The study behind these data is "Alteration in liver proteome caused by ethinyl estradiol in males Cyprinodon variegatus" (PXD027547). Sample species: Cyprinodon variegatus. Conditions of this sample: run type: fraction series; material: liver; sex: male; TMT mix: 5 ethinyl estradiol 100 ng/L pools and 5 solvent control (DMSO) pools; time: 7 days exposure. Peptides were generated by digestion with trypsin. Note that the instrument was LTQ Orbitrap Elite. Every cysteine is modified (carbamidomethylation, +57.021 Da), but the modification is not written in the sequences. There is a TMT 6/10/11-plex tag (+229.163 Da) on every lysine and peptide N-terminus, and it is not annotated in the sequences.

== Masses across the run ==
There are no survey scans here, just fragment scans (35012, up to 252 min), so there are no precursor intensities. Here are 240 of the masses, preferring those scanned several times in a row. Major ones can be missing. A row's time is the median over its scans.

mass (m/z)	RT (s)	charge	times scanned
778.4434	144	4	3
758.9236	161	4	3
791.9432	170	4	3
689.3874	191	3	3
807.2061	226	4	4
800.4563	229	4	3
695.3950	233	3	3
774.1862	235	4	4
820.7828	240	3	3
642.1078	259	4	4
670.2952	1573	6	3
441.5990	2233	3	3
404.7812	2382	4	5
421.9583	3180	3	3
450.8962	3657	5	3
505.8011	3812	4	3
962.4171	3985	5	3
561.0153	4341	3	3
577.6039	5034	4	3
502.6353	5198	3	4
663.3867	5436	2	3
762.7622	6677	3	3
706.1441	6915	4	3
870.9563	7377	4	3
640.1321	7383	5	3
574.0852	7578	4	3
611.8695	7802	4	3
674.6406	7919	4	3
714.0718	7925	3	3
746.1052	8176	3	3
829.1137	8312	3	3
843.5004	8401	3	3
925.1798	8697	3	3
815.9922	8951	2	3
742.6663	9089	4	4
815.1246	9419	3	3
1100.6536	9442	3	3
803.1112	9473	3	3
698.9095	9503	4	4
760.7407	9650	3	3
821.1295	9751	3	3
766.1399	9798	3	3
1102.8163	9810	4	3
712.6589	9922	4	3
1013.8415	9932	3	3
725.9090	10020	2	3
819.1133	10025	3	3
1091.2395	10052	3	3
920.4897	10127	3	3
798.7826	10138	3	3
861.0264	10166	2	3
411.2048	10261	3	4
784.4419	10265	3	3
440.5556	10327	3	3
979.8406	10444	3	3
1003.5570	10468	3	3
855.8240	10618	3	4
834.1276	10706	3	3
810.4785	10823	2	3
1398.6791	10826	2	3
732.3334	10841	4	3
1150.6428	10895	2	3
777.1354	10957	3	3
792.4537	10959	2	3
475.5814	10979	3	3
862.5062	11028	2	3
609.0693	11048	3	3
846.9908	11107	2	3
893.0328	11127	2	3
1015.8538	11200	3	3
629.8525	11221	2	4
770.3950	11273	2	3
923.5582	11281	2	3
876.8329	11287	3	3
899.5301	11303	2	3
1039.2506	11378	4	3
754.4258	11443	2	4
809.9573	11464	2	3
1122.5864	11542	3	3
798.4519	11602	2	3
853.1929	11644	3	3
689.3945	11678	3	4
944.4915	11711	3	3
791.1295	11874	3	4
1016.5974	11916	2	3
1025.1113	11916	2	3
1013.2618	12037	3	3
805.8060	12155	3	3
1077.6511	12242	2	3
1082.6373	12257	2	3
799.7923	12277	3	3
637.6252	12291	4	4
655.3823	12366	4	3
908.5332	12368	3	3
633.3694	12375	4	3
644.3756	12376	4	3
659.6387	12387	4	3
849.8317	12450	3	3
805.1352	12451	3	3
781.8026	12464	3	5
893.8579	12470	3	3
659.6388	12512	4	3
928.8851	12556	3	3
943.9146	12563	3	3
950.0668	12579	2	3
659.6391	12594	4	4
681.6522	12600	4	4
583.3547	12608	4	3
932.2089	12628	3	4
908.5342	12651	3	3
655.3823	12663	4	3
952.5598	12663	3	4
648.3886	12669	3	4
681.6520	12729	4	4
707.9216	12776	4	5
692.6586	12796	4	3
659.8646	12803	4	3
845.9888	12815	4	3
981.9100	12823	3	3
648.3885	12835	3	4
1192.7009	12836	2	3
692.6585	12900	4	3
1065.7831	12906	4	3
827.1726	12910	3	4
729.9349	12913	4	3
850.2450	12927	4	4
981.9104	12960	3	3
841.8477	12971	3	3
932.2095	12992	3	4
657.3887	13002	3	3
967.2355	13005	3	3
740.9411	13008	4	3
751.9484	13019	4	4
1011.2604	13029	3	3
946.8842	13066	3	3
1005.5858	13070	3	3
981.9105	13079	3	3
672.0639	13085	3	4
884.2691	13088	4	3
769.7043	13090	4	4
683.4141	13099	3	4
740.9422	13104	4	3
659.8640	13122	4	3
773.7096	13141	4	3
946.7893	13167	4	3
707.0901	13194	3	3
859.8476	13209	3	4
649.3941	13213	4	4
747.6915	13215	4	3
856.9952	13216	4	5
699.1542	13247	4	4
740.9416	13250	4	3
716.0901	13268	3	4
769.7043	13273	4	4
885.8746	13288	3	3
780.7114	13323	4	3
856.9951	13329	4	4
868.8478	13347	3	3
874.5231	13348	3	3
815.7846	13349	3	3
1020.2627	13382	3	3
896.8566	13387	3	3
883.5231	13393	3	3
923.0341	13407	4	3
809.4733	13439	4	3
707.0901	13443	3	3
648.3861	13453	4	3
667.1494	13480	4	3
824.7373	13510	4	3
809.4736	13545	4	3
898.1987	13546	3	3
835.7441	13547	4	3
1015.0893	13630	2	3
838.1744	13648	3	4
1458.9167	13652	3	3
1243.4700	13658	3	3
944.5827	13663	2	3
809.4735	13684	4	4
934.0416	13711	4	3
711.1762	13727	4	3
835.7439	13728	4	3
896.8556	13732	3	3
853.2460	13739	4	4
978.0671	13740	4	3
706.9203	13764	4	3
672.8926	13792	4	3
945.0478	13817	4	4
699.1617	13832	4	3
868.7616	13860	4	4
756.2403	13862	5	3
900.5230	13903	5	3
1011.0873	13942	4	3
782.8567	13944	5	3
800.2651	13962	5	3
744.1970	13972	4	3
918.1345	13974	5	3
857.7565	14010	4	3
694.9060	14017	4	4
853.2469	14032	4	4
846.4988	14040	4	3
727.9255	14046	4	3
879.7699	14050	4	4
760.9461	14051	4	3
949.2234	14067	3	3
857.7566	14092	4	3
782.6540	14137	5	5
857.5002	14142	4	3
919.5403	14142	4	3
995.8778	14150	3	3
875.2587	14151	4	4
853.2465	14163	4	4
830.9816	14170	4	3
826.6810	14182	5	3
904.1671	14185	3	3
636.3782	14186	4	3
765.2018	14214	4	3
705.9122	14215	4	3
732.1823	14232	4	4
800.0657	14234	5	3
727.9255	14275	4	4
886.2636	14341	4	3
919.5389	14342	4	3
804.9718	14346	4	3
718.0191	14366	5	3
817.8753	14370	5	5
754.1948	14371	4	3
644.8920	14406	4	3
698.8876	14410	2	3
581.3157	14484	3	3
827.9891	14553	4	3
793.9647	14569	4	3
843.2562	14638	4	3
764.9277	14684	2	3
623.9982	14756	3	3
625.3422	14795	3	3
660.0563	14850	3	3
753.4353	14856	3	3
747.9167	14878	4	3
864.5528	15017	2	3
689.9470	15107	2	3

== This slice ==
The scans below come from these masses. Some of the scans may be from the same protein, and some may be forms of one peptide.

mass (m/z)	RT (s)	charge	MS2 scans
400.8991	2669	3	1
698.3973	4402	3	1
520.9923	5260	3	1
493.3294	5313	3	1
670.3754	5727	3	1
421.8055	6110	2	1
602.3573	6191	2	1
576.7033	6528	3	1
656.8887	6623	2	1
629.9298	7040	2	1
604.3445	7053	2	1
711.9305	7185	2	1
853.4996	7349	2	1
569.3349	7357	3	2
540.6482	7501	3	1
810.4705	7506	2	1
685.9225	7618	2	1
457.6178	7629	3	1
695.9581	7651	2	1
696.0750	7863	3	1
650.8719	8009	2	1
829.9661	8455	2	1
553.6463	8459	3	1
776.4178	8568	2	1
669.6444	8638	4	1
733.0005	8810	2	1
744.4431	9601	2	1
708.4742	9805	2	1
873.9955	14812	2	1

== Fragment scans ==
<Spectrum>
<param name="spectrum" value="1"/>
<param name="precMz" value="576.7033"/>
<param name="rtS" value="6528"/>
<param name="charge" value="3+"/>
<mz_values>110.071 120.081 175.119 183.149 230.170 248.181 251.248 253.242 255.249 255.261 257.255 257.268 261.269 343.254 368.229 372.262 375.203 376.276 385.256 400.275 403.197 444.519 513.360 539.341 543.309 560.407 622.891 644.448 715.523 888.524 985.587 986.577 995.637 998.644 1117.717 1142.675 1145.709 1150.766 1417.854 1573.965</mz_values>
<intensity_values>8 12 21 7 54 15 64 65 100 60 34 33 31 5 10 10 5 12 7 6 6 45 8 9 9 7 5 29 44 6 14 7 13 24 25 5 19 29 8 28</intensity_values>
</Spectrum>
Labelled peaks: 175.119 = y1 +R, 385.256 = y3 +PI, 888.524 = y8, 985.587 = y9 +P, 644.448 = b2 +KG, 372.262 = b3^2 +V, 998.644 = b6 +PTG, 1145.709 = b7 +F, 622.891 = b8^2 +V, 368.229 = y3-NH3, 715.523 = a3, 1117.717 = a7, 403.197 = internal-PTGF, 120.081 = imm F, 230.170 = intact tag
Likeliest peptide: KGVPTGFVVPIR
Posterior probability: 99%

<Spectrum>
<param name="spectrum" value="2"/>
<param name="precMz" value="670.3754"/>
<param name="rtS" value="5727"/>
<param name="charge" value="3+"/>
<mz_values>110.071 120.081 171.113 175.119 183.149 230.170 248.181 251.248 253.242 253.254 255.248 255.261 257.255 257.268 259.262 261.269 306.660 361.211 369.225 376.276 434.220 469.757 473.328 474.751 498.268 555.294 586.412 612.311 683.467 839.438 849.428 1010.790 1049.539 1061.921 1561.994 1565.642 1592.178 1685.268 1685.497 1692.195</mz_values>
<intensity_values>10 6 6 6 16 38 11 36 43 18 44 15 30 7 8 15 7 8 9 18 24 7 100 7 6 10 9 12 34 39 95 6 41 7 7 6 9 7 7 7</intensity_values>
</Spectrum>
Labelled peaks: 376.276 = y1 +K, 473.328 = y2 +P, 586.412 = y3 +L, 683.467 = y4 +P, 361.211 = b1 +M, 498.268 = b2 +H, 555.294 = b3 +G, 612.311 = b4 +G, 306.660 = b4^2, 434.220 = b7^2 +GPT, 849.428 = b7-H2O, 474.751 = b8-H2O^2, 1049.539 = b9-H2O, 110.071 = imm H, 230.170 = intact tag
Likeliest peptide: MHGGGPTVTAGMPLPK
Posterior probability: 99%

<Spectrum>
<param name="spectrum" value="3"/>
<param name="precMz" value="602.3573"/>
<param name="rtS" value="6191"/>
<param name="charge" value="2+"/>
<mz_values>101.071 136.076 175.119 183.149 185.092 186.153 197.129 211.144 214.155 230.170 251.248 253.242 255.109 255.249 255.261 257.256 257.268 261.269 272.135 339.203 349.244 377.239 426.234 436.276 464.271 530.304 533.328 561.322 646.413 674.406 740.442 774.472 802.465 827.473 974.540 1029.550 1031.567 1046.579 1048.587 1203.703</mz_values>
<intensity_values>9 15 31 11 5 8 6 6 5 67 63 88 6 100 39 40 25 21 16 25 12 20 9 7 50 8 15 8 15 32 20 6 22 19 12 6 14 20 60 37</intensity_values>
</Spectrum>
Labelled peaks: 175.119 = y1 +R, 530.304 = y4 +QIN, 740.442 = y6 +PI, 827.473 = y7 +S, 377.239 = b1 +F, 464.271 = b2 +S, 561.322 = b3 +P, 674.406 = b4 +I, 802.465 = b5 +Q, 272.135 = y2-NH3, 349.244 = a1, 436.276 = a2, 533.328 = a3, 646.413 = a4, 774.472 = a5, 1203.703 = precursor, 339.203 = internal-PIQ, 426.234 = internal-SPIQ, 101.071 = imm Q, 230.170 = intact tag
Likeliest peptide: FSPIQINR
Posterior probability: 99%

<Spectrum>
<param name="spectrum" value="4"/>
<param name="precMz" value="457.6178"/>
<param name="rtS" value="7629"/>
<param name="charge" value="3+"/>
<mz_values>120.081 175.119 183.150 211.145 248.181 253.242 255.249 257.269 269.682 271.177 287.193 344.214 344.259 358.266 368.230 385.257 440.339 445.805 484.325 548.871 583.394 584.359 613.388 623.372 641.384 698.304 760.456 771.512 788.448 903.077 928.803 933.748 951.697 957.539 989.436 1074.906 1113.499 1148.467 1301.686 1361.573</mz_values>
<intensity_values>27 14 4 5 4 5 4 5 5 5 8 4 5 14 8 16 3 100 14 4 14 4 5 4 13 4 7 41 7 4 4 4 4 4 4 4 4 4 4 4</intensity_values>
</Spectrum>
Relative to scan 1, this peptide measures about 357.26 Da lighter. Recurring here: scan 1's y1 and y3. Shifted by that mass: that scan's b2 to 287.193 (b1 here), b6 to 641.384 (b5 here), b7 to 788.448 (b6 here).
Labelled peaks: 175.119 = y1 +R, 385.257 = y3 +PI, 484.325 = y4 +V, 583.394 = y5 +V, 287.193 = b1 +G, 584.359 = b4 +VPT, 641.384 = b5 +G, 788.448 = b6 +F, 271.177 = y2-NH3, 368.230 = y3-NH3, 623.372 = b5-H2O, 358.266 = a2, 613.388 = a5, 760.456 = a6, 120.081 = imm F
Likeliest peptide: GVPTGFVVPIR
Posterior probability: 99%

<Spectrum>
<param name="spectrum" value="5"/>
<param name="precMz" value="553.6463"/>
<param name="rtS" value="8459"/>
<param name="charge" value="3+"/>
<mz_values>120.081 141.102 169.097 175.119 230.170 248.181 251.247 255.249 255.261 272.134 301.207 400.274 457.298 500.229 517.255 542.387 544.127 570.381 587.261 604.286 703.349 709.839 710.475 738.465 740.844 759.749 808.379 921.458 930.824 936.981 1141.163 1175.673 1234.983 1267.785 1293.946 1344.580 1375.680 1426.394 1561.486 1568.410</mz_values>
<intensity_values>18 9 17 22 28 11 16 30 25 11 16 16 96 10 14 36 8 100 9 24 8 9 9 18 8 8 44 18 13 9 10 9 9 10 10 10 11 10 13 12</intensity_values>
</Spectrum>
Labelled peaks: 175.119 = y1 +R, 517.255 = y4 +PMN, 604.286 = y5 +S, 808.379 = y7 +GF, 921.458 = y8 +I, 301.207 = b1 +A, 400.274 = b2 +V, 457.298 = b3 +G, 570.381 = b4 +I, 738.465 = b6 +PA, 272.134 = y2-NH3, 500.229 = y4-NH3, 587.261 = y5-NH3, 542.387 = a4, 710.475 = a6, 141.102 = internal-PA-CO, 169.097 = internal-PA, 120.081 = imm F, 230.170 = intact tag
Likeliest peptide: AVGIPAIGFSPMNR
Posterior probability: 99%

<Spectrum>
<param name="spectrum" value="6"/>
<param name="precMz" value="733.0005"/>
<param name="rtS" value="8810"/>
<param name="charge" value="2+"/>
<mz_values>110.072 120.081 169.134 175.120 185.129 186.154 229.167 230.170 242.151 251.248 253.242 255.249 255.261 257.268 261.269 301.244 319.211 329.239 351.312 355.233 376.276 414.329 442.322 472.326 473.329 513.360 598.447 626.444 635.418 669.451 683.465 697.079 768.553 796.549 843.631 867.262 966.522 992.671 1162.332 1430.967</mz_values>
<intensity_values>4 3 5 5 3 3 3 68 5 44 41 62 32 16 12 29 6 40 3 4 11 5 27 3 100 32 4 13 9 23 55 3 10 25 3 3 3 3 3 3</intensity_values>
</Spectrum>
Labelled peaks: 376.276 = y1 +K, 473.329 = y2 +P, 669.451 = y4 +PV, 329.239 = b1 +V, 442.322 = b2 +I, 513.360 = b3 +A, 626.444 = b4 +L, 683.465 = b5 +G, 796.549 = b6 +L, 992.671 = b8 +PV, 301.244 = a1, 414.329 = a2, 598.447 = a4, 768.553 = a6, 185.129 = internal-IA, 242.151 = internal-ALG, 355.233 = internal-IALG, 230.170 = intact tag
Likeliest peptide: VIALGLPVPK
Posterior probability: 99%

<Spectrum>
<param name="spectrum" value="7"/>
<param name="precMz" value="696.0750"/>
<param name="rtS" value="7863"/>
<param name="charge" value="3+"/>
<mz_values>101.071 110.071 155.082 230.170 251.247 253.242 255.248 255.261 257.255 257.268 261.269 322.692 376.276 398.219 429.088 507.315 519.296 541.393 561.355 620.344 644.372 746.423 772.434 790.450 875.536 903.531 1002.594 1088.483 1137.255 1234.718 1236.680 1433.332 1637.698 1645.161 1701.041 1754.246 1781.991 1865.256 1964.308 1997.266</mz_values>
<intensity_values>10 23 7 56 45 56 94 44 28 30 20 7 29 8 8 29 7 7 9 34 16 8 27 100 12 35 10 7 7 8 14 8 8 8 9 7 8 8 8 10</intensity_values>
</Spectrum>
Labelled peaks: 376.276 = y1 +K, 507.315 = y2 +M, 644.372 = y3 +H, 322.692 = y3^2, 772.434 = y5 +GA, 519.296 = b3 +STT, 620.344 = b4 +T, 790.450 = b6 +IG, 903.531 = b7 +L, 1002.594 = b8 +V, 875.536 = a7, 101.071 = imm Q, 110.071 = imm H, 230.170 = intact tag
Likeliest peptide: STTTIGLVQALGAHMK
Posterior probability: 99%

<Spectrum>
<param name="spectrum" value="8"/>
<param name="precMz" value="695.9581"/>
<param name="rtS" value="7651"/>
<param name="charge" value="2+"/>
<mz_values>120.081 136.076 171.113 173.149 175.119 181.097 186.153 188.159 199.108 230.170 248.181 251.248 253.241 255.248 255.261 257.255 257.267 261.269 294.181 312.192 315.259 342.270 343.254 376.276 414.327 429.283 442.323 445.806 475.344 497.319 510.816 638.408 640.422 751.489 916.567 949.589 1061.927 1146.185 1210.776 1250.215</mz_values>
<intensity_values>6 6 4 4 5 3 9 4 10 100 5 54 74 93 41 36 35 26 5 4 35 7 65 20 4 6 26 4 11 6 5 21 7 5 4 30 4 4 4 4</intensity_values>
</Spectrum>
Labelled peaks: 376.276 = y1 +K, 475.344 = y2 +V, 638.408 = y3 +Y, 751.489 = y4 +I, 949.589 = y6 +PT, 343.254 = b1 +I, 442.323 = b2 +V, 640.422 = b4 +PT, 916.567 = b6 +IY, 315.259 = a1, 414.327 = a2, 294.181 = internal-PTI-H2O, 312.192 = internal-PTI, 136.076 = imm Y, 230.170 = intact tag
Likeliest peptide: IVPTIYVK
Posterior probability: 99%

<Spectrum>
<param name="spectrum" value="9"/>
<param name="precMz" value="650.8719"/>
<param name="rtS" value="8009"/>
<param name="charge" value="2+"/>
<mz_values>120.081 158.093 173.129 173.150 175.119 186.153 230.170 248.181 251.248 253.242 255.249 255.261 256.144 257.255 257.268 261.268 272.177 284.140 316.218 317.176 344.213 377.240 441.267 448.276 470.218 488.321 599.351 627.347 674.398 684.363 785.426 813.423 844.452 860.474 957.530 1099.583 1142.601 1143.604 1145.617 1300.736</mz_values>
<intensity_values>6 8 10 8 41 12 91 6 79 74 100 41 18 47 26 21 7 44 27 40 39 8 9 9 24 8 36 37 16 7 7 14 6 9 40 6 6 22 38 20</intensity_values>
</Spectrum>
Labelled peaks: 175.119 = y1 +R, 488.321 = y4 +ITV, 674.398 = y5 +W, 860.474 = y6 +W, 957.530 = y7 +P, 344.213 = b1 +N, 441.267 = b2 +P, 627.347 = b3 +W, 813.423 = b4 +W, 158.093 = y1-NH3, 316.218 = a1, 599.351 = a3, 785.426 = a4, 1300.736 = precursor, 470.218 = internal-PWW, 230.170 = intact tag
Likeliest peptide: NPWWITVR
Posterior probability: 99%

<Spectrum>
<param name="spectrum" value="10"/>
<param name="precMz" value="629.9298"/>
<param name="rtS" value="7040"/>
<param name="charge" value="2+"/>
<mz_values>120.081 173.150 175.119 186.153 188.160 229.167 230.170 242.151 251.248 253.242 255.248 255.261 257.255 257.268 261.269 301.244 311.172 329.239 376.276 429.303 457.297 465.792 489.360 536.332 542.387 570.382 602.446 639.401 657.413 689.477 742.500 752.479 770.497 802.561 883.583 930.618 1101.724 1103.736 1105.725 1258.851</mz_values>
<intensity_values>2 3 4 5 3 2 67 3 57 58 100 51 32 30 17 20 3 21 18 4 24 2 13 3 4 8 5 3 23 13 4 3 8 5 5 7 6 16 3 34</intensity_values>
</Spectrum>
Labelled peaks: 376.276 = y1 +K, 489.360 = y2 +I, 602.446 = y3 +I, 689.477 = y4 +S, 802.561 = y5 +L, 930.618 = y6 +Q, 329.239 = b1 +V, 457.297 = b2 +Q, 570.382 = b3 +L, 657.413 = b4 +S, 770.497 = b5 +I, 883.583 = b6 +I, 639.401 = b4-H2O, 301.244 = a1, 429.303 = a2, 542.387 = a3, 742.500 = a5, 1258.851 = precursor, 230.170 = intact tag
Likeliest peptide: VQLSIIK
Posterior probability: 95%

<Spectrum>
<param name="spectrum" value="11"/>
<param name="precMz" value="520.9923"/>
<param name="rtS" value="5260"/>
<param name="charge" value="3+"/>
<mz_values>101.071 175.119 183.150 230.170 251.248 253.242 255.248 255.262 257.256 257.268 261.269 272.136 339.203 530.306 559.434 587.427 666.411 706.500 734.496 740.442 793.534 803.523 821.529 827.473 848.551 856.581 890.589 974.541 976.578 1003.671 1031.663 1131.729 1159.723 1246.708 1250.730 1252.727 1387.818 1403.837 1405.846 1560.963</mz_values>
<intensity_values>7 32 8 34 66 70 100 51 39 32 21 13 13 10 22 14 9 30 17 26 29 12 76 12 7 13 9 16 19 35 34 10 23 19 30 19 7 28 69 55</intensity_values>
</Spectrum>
Compared with scan 3, this peptide measures about 357.26 Da heavier. Recurring here: that scan's y1, y4, y6 and y7. Moved by the same mass: that scan's b1 to 734.496 (b2 here), b2 to 821.529 (b3 here), b4 to 1031.663 (b5 here), b5 to 1159.723 (b6 here).
Labelled peaks: 175.119 = y1 +R, 530.306 = y4 +QIN, 740.442 = y6 +PI, 827.473 = y7 +S, 974.541 = y8 +F, 587.427 = b1 +K, 734.496 = b2 +F, 821.529 = b3 +S, 1031.663 = b5 +PI, 1159.723 = b6 +Q, 272.136 = y2-NH3, 803.523 = b3-H2O, 559.434 = a1, 706.500 = a2, 793.534 = a3, 1003.671 = a5, 1131.729 = a6, 1560.963 = precursor, 339.203 = internal-PIQ, 101.071 = imm Q, 230.170 = intact tag
Likeliest peptide: KFSPIQINR
Posterior probability: 99%

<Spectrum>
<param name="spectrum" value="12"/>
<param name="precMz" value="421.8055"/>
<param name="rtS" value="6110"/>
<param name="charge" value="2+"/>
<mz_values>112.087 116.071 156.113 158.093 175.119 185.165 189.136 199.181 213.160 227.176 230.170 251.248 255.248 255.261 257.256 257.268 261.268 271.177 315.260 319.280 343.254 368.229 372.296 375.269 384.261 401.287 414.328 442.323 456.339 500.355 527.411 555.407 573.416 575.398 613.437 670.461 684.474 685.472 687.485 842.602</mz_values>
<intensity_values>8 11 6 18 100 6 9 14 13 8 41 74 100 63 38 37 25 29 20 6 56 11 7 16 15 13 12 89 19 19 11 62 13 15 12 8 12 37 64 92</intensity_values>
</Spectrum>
Labelled peaks: -
Likeliest peptide: no reliable match

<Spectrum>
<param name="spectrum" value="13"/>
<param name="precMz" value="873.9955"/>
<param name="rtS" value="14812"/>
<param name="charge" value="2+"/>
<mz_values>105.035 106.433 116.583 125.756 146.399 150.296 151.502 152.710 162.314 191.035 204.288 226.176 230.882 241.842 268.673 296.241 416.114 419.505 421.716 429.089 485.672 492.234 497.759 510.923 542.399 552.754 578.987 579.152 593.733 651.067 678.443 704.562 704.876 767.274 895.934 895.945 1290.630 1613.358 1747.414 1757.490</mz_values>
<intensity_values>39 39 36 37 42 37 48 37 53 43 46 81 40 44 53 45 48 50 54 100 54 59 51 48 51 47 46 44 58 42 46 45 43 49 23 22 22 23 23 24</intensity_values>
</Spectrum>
Labelled peaks: -
Likeliest peptide: no reliable match

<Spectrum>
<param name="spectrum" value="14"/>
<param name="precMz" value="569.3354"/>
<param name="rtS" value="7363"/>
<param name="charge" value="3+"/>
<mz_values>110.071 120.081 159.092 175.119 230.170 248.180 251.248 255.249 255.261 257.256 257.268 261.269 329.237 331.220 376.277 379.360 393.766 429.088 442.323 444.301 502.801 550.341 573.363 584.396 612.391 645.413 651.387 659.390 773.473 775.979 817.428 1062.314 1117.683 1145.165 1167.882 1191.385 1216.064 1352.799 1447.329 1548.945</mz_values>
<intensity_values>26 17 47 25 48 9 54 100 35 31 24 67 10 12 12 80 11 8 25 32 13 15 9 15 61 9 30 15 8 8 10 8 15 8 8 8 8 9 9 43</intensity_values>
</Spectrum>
Labelled peaks: 376.277 = y1 +K, 550.341 = y3 +SS, 651.387 = y4 +T, 331.220 = b1 +T, 444.301 = b2 +I, 612.391 = b4 +PA, 584.396 = a4, 159.092 = imm W, 230.170 = intact tag
Likeliest peptide: TIPAWASVTSSK
Posterior probability: 99%

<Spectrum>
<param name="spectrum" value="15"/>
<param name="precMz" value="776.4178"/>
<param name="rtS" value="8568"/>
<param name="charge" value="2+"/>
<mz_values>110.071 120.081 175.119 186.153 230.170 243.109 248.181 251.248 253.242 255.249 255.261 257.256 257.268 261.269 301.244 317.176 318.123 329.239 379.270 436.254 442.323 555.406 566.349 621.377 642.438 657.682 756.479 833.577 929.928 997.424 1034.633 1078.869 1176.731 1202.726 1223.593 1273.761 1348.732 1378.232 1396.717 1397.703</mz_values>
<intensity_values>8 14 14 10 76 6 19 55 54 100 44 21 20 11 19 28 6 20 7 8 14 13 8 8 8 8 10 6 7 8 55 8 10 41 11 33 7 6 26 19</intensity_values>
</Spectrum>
Labelled peaks: 175.119 = y1 +R, 997.424 = y7, 1223.593 = y9 +LL, 329.239 = b1 +V, 442.323 = b2 +L, 555.406 = b3 +L, 642.438 = b4 +S, 756.479 = b5 +N, 318.123 = y2-NH3, 301.244 = a1, 120.081 = imm F, 230.170 = intact tag
Likeliest peptide: VLLSNQWFCR
Posterior probability: 99%

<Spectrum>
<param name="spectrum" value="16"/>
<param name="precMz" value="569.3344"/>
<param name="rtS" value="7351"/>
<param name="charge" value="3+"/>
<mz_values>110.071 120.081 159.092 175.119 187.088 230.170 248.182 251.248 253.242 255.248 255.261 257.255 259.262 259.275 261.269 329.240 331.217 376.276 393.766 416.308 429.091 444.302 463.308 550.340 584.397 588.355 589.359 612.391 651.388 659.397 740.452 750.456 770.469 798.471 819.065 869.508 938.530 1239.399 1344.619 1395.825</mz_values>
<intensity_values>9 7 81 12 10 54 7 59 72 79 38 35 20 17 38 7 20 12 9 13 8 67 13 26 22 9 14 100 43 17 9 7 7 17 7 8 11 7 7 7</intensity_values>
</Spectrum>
Same precursor as scan 14 and at about the same time. Recurring here: that scan's b1, b2, b4, y1, y3 and y4.
Labelled peaks: 376.276 = y1 +K, 463.308 = y2 +S, 550.340 = y3 +S, 651.388 = y4 +T, 750.456 = y5 +V, 331.217 = b1 +T, 444.302 = b2 +I, 612.391 = b4 +PA, 798.471 = b5 +W, 869.508 = b6 +A, 938.530 = b7-H2O, 416.308 = a2, 584.397 = a4, 159.092 = imm W, 230.170 = intact tag
Likeliest peptide: TIPAWASVTSSK
Posterior probability: 99%

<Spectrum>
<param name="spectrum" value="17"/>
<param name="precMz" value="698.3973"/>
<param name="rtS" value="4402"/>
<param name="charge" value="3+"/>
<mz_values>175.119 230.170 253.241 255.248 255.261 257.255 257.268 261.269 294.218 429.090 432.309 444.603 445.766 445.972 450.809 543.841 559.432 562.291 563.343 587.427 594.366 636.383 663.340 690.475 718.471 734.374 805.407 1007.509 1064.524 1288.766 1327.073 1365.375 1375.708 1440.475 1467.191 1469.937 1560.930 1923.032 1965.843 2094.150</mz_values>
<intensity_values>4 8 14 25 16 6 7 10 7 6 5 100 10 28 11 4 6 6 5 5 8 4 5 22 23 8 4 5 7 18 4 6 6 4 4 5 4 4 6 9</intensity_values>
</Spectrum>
Labelled peaks: 175.119 = y1 +R, 562.291 = y6, 663.340 = y7 +T, 734.374 = y8 +A, 805.407 = y9 +A, 1007.509 = y11 +TT, 1064.524 = y12 +G, 1375.708 = y15 +PIT, 587.427 = b1 +K, 294.218 = b1^2, 718.471 = b2 +M, 543.841 = b6^2, 594.366 = b7^2 +T, 1288.766 = b8 +T, 636.383 = b8-NH3^2, 559.432 = a1, 690.475 = a2, 230.170 = intact tag
Likeliest peptide: KMPITGTTAATGAATSR
Posterior probability: 99%

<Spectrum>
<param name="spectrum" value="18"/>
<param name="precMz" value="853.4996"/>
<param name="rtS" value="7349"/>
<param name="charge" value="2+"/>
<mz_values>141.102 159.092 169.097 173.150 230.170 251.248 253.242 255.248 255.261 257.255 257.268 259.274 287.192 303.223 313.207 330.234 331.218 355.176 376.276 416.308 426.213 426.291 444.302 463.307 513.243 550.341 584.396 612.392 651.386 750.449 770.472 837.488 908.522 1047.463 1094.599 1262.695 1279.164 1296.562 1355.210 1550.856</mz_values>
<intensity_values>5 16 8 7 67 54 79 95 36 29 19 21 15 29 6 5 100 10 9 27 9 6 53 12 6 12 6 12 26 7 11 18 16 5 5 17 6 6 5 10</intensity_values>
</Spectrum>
Same neutral mass as scan 14, in a different charge state and at about the same time. Recurring here: that scan's b1, b2, b4, y1, y3 and y4.
Labelled peaks: 376.276 = y1 +K, 463.307 = y2 +S, 550.341 = y3 +S, 651.386 = y4 +T, 750.449 = y5 +V, 837.488 = y6 +S, 908.522 = y7 +A, 1094.599 = y8 +W, 1262.695 = y10 +PA, 331.218 = b1 +T, 444.302 = b2 +I, 612.392 = b4 +PA, 426.291 = b2-H2O, 303.223 = a1, 416.308 = a2, 584.396 = a4, 141.102 = internal-PA-CO, 169.097 = internal-PA, 355.176 = internal-PAW, 426.213 = internal-PAWA, 513.243 = internal-PAWAS, 159.092 = imm W, 230.170 = intact tag
Likeliest peptide: TIPAWASVTSSK
Posterior probability: 99%

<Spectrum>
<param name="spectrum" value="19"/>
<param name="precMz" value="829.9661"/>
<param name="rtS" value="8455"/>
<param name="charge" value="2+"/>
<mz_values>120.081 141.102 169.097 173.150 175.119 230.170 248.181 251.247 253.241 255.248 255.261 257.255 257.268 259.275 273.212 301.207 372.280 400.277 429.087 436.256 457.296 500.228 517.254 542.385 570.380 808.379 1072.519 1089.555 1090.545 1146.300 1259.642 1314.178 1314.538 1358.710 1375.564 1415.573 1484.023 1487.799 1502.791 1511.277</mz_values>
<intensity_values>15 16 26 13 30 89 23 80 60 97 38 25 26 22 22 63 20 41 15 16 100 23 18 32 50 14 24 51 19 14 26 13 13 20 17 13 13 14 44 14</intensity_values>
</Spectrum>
Same neutral mass as scan 5, in a different charge state and at about the same time. The peaks in common include that scan's b1, b2, b3, b4, y1, y4 and y7.
Labelled peaks: 175.119 = y1 +R, 517.254 = y4 +PMN, 808.379 = y7 +GFS, 1089.555 = y10 +PAI, 1259.642 = y12 +GI, 1358.710 = y13 +V, 301.207 = b1 +A, 400.277 = b2 +V, 457.296 = b3 +G, 570.380 = b4 +I, 500.228 = y4-NH3, 1072.519 = y10-NH3, 273.212 = a1, 372.280 = a2, 542.385 = a4, 141.102 = internal-PA-CO, 169.097 = internal-PA, 120.081 = imm F, 230.170 = intact tag
Likeliest peptide: AVGIPAIGFSPMNR
Posterior probability: 99%

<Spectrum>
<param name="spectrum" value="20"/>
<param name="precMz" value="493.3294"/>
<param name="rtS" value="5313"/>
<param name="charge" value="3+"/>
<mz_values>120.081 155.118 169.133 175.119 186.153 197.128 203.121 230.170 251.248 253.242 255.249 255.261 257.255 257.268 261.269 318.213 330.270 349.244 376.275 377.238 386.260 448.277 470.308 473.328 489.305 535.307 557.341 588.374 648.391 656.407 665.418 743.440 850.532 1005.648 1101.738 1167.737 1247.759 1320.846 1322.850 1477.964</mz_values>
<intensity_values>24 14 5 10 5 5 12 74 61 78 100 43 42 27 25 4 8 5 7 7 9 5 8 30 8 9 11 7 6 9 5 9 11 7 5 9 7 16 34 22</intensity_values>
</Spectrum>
Labelled peaks: 376.275 = y1 +K, 473.328 = y2 +P, 1101.738 = y6, 377.238 = b1 +F, 448.277 = b2 +A, 535.307 = b3 +S, 648.391 = b4 +L, 1005.648 = b5 +K, 349.244 = a1, 1477.964 = precursor, 120.081 = imm F, 230.170 = intact tag
Likeliest peptide: FASLKPK
Posterior probability: 90%

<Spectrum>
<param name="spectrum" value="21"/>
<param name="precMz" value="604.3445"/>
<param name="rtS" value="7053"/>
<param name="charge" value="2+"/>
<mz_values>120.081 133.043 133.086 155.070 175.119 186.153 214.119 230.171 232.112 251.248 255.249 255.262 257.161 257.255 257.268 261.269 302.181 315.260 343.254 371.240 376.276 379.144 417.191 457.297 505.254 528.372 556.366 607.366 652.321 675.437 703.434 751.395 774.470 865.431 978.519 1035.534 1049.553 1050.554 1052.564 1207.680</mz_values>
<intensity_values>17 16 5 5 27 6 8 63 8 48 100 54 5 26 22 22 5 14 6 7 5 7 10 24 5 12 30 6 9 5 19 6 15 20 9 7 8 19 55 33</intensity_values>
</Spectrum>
Labelled peaks: 175.119 = y1 +R, 505.254 = y4 +ACV, 652.321 = y5 +F, 751.395 = y6 +V, 865.431 = y7 +N, 343.254 = b1 +L, 457.297 = b2 +N, 556.366 = b3 +V, 703.434 = b4 +F, 774.470 = b5 +A, 257.161 = y2-NH3, 417.191 = y3-NH3, 315.260 = a1, 528.372 = a3, 675.437 = a4, 1207.680 = precursor, 379.144 = internal-FAC, 120.081 = imm F, 133.043 = imm C(cam), 230.171 = intact tag
Likeliest peptide: LNVFACVR
Posterior probability: 99%

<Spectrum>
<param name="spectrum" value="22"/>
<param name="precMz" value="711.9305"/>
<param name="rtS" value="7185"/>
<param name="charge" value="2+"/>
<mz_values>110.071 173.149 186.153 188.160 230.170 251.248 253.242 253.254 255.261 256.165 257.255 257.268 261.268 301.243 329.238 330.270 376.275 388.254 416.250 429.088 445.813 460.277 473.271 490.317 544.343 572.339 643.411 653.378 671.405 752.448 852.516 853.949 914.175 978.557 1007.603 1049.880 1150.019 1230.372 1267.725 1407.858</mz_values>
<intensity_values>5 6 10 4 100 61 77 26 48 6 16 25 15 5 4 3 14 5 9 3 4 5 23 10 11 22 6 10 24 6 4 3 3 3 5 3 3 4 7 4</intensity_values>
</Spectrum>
Labelled peaks: 376.275 = y1 +K, 490.317 = y2 +N, 653.378 = y3 +Y, 752.448 = y4 +V, 1007.603 = y7 +GVV, 416.250 = b1 +W, 473.271 = b2 +G, 572.339 = b3 +V, 671.405 = b4 +V, 388.254 = a1, 544.343 = a3, 643.411 = a4, 256.165 = internal-GVV, 230.170 = intact tag
Likeliest peptide: WGVVVYNK
Posterior probability: 99%

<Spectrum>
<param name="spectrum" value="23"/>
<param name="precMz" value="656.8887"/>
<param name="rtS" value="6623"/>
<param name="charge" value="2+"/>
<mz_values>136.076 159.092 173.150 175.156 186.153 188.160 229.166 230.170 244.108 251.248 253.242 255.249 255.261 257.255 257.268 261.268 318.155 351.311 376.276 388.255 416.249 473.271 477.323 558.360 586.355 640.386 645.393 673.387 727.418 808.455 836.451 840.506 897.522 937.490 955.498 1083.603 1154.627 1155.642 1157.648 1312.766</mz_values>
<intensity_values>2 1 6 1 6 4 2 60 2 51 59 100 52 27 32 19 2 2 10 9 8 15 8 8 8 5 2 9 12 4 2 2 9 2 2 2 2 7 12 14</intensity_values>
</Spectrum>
Labelled peaks: 376.276 = y1 +K, 477.323 = y2 +T, 640.386 = y3 +Y, 727.418 = y4 +S, 840.506 = y5 +I, 897.522 = y6 +G, 416.249 = b1 +W, 473.271 = b2 +G, 586.355 = b3 +I, 673.387 = b4 +S, 836.451 = b5 +Y, 937.490 = b6 +T, 388.255 = a1, 558.360 = a3, 645.393 = a4, 808.455 = a5, 1312.766 = precursor, 136.076 = imm Y, 159.092 = imm W, 230.170 = intact tag
Likeliest peptide: WGISYTK
Posterior probability: 99%

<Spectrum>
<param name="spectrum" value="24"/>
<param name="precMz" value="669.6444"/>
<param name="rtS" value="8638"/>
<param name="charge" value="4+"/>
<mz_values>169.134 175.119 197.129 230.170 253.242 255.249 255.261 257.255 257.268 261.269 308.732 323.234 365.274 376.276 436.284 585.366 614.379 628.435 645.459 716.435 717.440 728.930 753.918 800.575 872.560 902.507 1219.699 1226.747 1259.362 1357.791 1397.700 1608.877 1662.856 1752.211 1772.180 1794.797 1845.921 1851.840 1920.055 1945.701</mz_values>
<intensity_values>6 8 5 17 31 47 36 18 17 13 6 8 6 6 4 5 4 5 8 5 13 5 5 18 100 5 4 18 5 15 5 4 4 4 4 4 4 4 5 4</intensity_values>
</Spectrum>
Labelled peaks: 175.119 = y1 +R, 645.459 = y3 +LK, 323.234 = y3^2, 1219.699 = y8, 753.918 = y11^2 +GMV, 902.507 = y14^2 +PVT, 872.560 = b4, 585.366 = b7^2 +PVT, 1226.747 = b8 +G, 1357.791 = b9 +M, 728.930 = b10^2 +V, 628.435 = y3-NH3, 230.170 = intact tag
Likeliest peptide: GKIDPVTGMVMNLTDLKR
Posterior probability: 90%

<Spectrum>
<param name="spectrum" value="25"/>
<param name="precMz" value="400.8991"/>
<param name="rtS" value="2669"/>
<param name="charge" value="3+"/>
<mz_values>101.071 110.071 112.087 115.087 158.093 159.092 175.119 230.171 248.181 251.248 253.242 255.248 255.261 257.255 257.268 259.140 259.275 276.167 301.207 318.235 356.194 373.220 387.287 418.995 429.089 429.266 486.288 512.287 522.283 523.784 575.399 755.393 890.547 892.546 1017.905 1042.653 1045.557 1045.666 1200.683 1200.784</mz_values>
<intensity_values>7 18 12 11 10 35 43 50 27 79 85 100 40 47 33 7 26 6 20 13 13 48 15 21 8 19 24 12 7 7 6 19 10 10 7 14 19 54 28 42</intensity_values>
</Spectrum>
Labelled peaks: 175.119 = y1 +R, 276.167 = y2 +T, 373.220 = y3 +P, 301.207 = b1 +A, 429.266 = b2 +Q, 486.288 = b3 +G, 158.093 = y1-NH3, 259.140 = y2-NH3, 356.194 = y3-NH3, 755.393 = y6-NH3, 1200.683 = precursor, 101.071 = imm Q, 112.087 = imm R-NH3, 159.092 = imm W, 230.171 = intact tag
Likeliest peptide: AQGWRPTR
Posterior probability: 99%

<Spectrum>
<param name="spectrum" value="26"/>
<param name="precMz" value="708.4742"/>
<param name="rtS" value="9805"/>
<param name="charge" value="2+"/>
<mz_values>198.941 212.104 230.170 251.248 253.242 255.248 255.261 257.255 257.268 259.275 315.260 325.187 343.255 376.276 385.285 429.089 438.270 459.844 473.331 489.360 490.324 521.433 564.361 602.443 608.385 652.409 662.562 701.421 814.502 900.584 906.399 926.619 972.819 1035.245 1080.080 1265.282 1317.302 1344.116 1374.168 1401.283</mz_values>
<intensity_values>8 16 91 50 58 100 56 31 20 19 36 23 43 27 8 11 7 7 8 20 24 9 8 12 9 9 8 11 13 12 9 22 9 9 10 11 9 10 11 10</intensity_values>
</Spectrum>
Labelled peaks: 376.276 = y1 +K, 489.360 = y2 +I, 602.443 = y3 +L, 926.619 = y6 +PNL, 343.255 = b1 +L, 490.324 = b2 +F, 701.421 = b4 +PN, 814.502 = b5 +L, 315.260 = a1, 325.187 = internal-PNL, 438.270 = internal-PNLL, 230.170 = intact tag
Likeliest peptide: LFPNLLIK
Posterior probability: 90%

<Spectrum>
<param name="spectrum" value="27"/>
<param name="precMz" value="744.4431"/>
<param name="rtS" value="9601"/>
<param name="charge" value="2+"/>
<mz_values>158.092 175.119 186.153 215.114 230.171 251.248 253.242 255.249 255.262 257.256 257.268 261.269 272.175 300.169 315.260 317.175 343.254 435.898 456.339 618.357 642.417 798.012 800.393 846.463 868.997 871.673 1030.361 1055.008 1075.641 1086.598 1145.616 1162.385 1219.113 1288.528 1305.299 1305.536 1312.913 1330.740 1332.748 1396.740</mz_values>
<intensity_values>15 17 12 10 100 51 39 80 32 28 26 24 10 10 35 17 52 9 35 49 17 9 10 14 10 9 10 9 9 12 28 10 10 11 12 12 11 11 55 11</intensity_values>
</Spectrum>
Labelled peaks: 175.119 = y1 +R, 618.357 = y6, 846.463 = y8 +ID, 343.254 = b1 +L, 456.339 = b2 +L, 642.417 = b3 +W, 158.092 = y1-NH3, 215.114 = y2-NH3, 315.260 = a1, 230.171 = intact tag
Likeliest peptide: LLWIDTTIAGR
Posterior probability: 99%

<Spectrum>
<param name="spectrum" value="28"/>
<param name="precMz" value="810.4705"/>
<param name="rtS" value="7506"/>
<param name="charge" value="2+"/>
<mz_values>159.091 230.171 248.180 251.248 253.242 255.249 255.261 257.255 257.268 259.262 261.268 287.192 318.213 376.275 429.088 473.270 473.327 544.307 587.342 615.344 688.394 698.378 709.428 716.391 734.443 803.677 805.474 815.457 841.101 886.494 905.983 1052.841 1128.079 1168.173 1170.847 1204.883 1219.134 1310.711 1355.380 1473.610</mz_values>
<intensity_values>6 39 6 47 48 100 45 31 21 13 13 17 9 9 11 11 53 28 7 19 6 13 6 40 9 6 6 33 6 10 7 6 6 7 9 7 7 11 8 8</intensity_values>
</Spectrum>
Labelled peaks: 376.275 = y1 +K, 473.327 = y2 +P, 734.443 = y4 +FN, 805.474 = y5 +A, 287.192 = b1 +G, 473.270 = b2 +W, 544.307 = b3 +A, 615.344 = b4 +A, 716.391 = b5 +T, 815.457 = b6 +V, 886.494 = b7 +A, 698.378 = b5-H2O, 688.394 = a5, 159.091 = imm W, 230.171 = intact tag
Likeliest peptide: GWAATVAFNPK
Posterior probability: 99%

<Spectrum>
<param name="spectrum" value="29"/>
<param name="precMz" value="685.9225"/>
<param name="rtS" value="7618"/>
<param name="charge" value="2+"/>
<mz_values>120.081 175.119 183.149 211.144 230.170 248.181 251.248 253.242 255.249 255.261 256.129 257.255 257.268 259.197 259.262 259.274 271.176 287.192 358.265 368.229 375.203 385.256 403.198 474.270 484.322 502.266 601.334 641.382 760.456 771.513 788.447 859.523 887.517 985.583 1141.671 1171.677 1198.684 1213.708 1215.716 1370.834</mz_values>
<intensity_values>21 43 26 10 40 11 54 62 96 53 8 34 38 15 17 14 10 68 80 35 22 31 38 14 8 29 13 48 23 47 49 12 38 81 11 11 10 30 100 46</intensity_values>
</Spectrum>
The same neutral mass as scan 4, at another charge and at about the same time. Shared peaks include that scan's b1, b5, b6, y1, y3 and y4.
Labelled peaks: 175.119 = y1 +R, 385.256 = y3 +PI, 484.322 = y4 +V, 985.583 = y9, 287.192 = b1 +G, 641.382 = b5, 788.447 = b6 +F, 887.517 = b7 +V, 271.176 = y2-NH3, 368.229 = y3-NH3, 259.197 = a1, 358.265 = a2, 760.456 = a6, 859.523 = a7, 1370.834 = precursor, 256.129 = internal-PTG, 403.198 = internal-PTGF, 502.266 = internal-PTGFV, 601.334 = internal-PTGFVV, 120.081 = imm F, 230.170 = intact tag
Likeliest peptide: GVPTGFVVPIR
Posterior probability: 99%

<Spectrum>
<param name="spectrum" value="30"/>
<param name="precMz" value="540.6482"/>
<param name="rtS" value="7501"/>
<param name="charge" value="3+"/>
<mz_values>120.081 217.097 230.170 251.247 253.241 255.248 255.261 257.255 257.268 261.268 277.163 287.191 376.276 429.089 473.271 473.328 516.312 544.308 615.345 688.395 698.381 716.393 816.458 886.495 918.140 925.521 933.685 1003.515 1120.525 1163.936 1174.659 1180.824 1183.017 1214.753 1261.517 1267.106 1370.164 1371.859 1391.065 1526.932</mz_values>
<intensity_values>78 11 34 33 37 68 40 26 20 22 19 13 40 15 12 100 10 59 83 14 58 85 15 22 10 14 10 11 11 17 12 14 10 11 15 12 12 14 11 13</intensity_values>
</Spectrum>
The same neutral mass as scan 28, at another charge and at about the same time. The peaks in common include scan 28's b1, b2, b3, b4, b5, b7, y1 and y2.
Labelled peaks: 376.276 = y1 +K, 473.328 = y2 +P, 287.191 = b1 +G, 473.271 = b2 +W, 544.308 = b3 +A, 615.345 = b4 +A, 716.393 = b5 +T, 886.495 = b7 +VA, 698.381 = b5-H2O, 516.312 = a3, 688.395 = a5, 120.081 = imm F, 230.170 = intact tag
Likeliest peptide: GWAATVAFNPK
Posterior probability: 99%

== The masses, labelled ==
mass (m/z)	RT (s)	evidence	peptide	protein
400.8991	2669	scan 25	AQGWRPTR	N-acyl-aliphatic-L-amino acid amidohydrolase (A0A3Q2D1Z6)
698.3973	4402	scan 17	KMPITGTTAATGAATSR	EIF3L
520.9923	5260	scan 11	KFSPIQINR	C-1-tetrahydrofolate synthase, cytoplasmic (A0A3Q2CY29)
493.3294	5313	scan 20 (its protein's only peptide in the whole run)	FASLKPK	EH domain-containing protein 1 (A0A3Q2CW28) (rests on one peptide)
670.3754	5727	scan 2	MHGGGPTVTAGMPLPK	C-1-tetrahydrofolate synthase, cytoplasmic (A0A3Q2CY29)
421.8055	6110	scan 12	unknown	-
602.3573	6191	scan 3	FSPIQINR	C-1-tetrahydrofolate synthase, cytoplasmic (A0A3Q2CY29)
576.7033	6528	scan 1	KGVPTGFVVPIR	C-1-tetrahydrofolate synthase, cytoplasmic (A0A3Q2CY29)
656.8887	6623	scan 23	WGISYTK	C-1-tetrahydrofolate synthase, cytoplasmic (A0A3Q2CY29)
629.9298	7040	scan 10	VQLSIIK	C-1-tetrahydrofolate synthase, cytoplasmic (A0A3Q2CY29)
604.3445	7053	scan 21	LNVFACVR	C-1-tetrahydrofolate synthase, cytoplasmic (A0A3Q2CY29)
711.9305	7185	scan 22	WGVVVYNK	EGF-like domain-containing protein (A0A3Q2DQZ9)
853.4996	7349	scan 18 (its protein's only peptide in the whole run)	TIPAWASVTSSK	Heterochromatin protein 1-binding protein 3 (A0A3Q2GM78) (rests on one peptide)
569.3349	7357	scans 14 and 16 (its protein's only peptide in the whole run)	TIPAWASVTSSK	Heterochromatin protein 1-binding protein 3 (A0A3Q2GM78) (rests on one peptide)
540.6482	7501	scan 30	GWAATVAFNPK	Phosphoribosylformylglycinamidine synthase (A0A3Q2CY86)
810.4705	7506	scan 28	GWAATVAFNPK	Phosphoribosylformylglycinamidine synthase (A0A3Q2CY86)
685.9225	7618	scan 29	GVPTGFVVPIR	C-1-tetrahydrofolate synthase, cytoplasmic (A0A3Q2CY29)
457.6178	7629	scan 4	GVPTGFVVPIR	C-1-tetrahydrofolate synthase, cytoplasmic (A0A3Q2CY29)
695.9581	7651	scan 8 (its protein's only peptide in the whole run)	IVPTIYVK	Endoplasmic reticulum-Golgi intermediate compartment protein (A0A3Q2FBT2) (rests on one peptide)
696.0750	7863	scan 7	STTTIGLVQALGAHMK	C-1-tetrahydrofolate synthase, cytoplasmic (A0A3Q2CY29)
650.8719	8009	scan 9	NPWWITVR	N-acyl-aliphatic-L-amino acid amidohydrolase (A0A3Q2D1Z6)
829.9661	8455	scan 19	AVGIPAIGFSPMNR	N-acyl-aliphatic-L-amino acid amidohydrolase (A0A3Q2D1Z6)
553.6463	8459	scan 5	AVGIPAIGFSPMNR	N-acyl-aliphatic-L-amino acid amidohydrolase (A0A3Q2D1Z6)
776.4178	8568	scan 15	VLLSNQWFCR	EGF-like domain-containing protein (A0A3Q2DQZ9)
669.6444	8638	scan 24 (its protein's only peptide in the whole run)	GKIDPVTGMVMNLTDLKR	6-pyruvoyl tetrahydrobiopterin synthase (A0A3Q2ECT9) (rests on one peptide)
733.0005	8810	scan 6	VIALGLPVPK	von Willebrand factor A domain-containing protein 8 (A0A3Q2E0A9)
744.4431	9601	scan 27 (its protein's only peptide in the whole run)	LLWIDTTIAGR	Uncharacterized protein (A0A3Q2DI36) (rests on one peptide)
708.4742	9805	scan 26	LFPNLLIK	Phosphoribosylformylglycinamidine synthase (A0A3Q2CY86)
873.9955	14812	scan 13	unknown	-

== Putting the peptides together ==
- Scans 1, 2, 3, 4, 7, 10, 11, 21, 23 and 29: 9 peptides of C-1-tetrahydrofolate synthase, cytoplasmic (A0A3Q2CY29). These scans cover residues 302-308, 354-360, 386-409, 487-495, 705-720 and 877-888 of its 934 residues.
- Scans 5, 9, 19 and 25: 3 peptides of N-acyl-aliphatic-L-amino acid amidohydrolase (A0A3Q2D1Z6). These scans cover residues 141-148, 203-210 and 365-378 of its 419 residues.
- Scans 15 and 22: 2 peptides of EGF-like domain-containing protein (A0A3Q2DQZ9). These scans cover residues 331-338 and 478-487 of its 518 residues.
- Scans 26, 28 and 30: 2 peptides of Phosphoribosylformylglycinamidine synthase (A0A3Q2CY86). These scans cover residues 23-30 and 1119-1129 of its 1318 residues.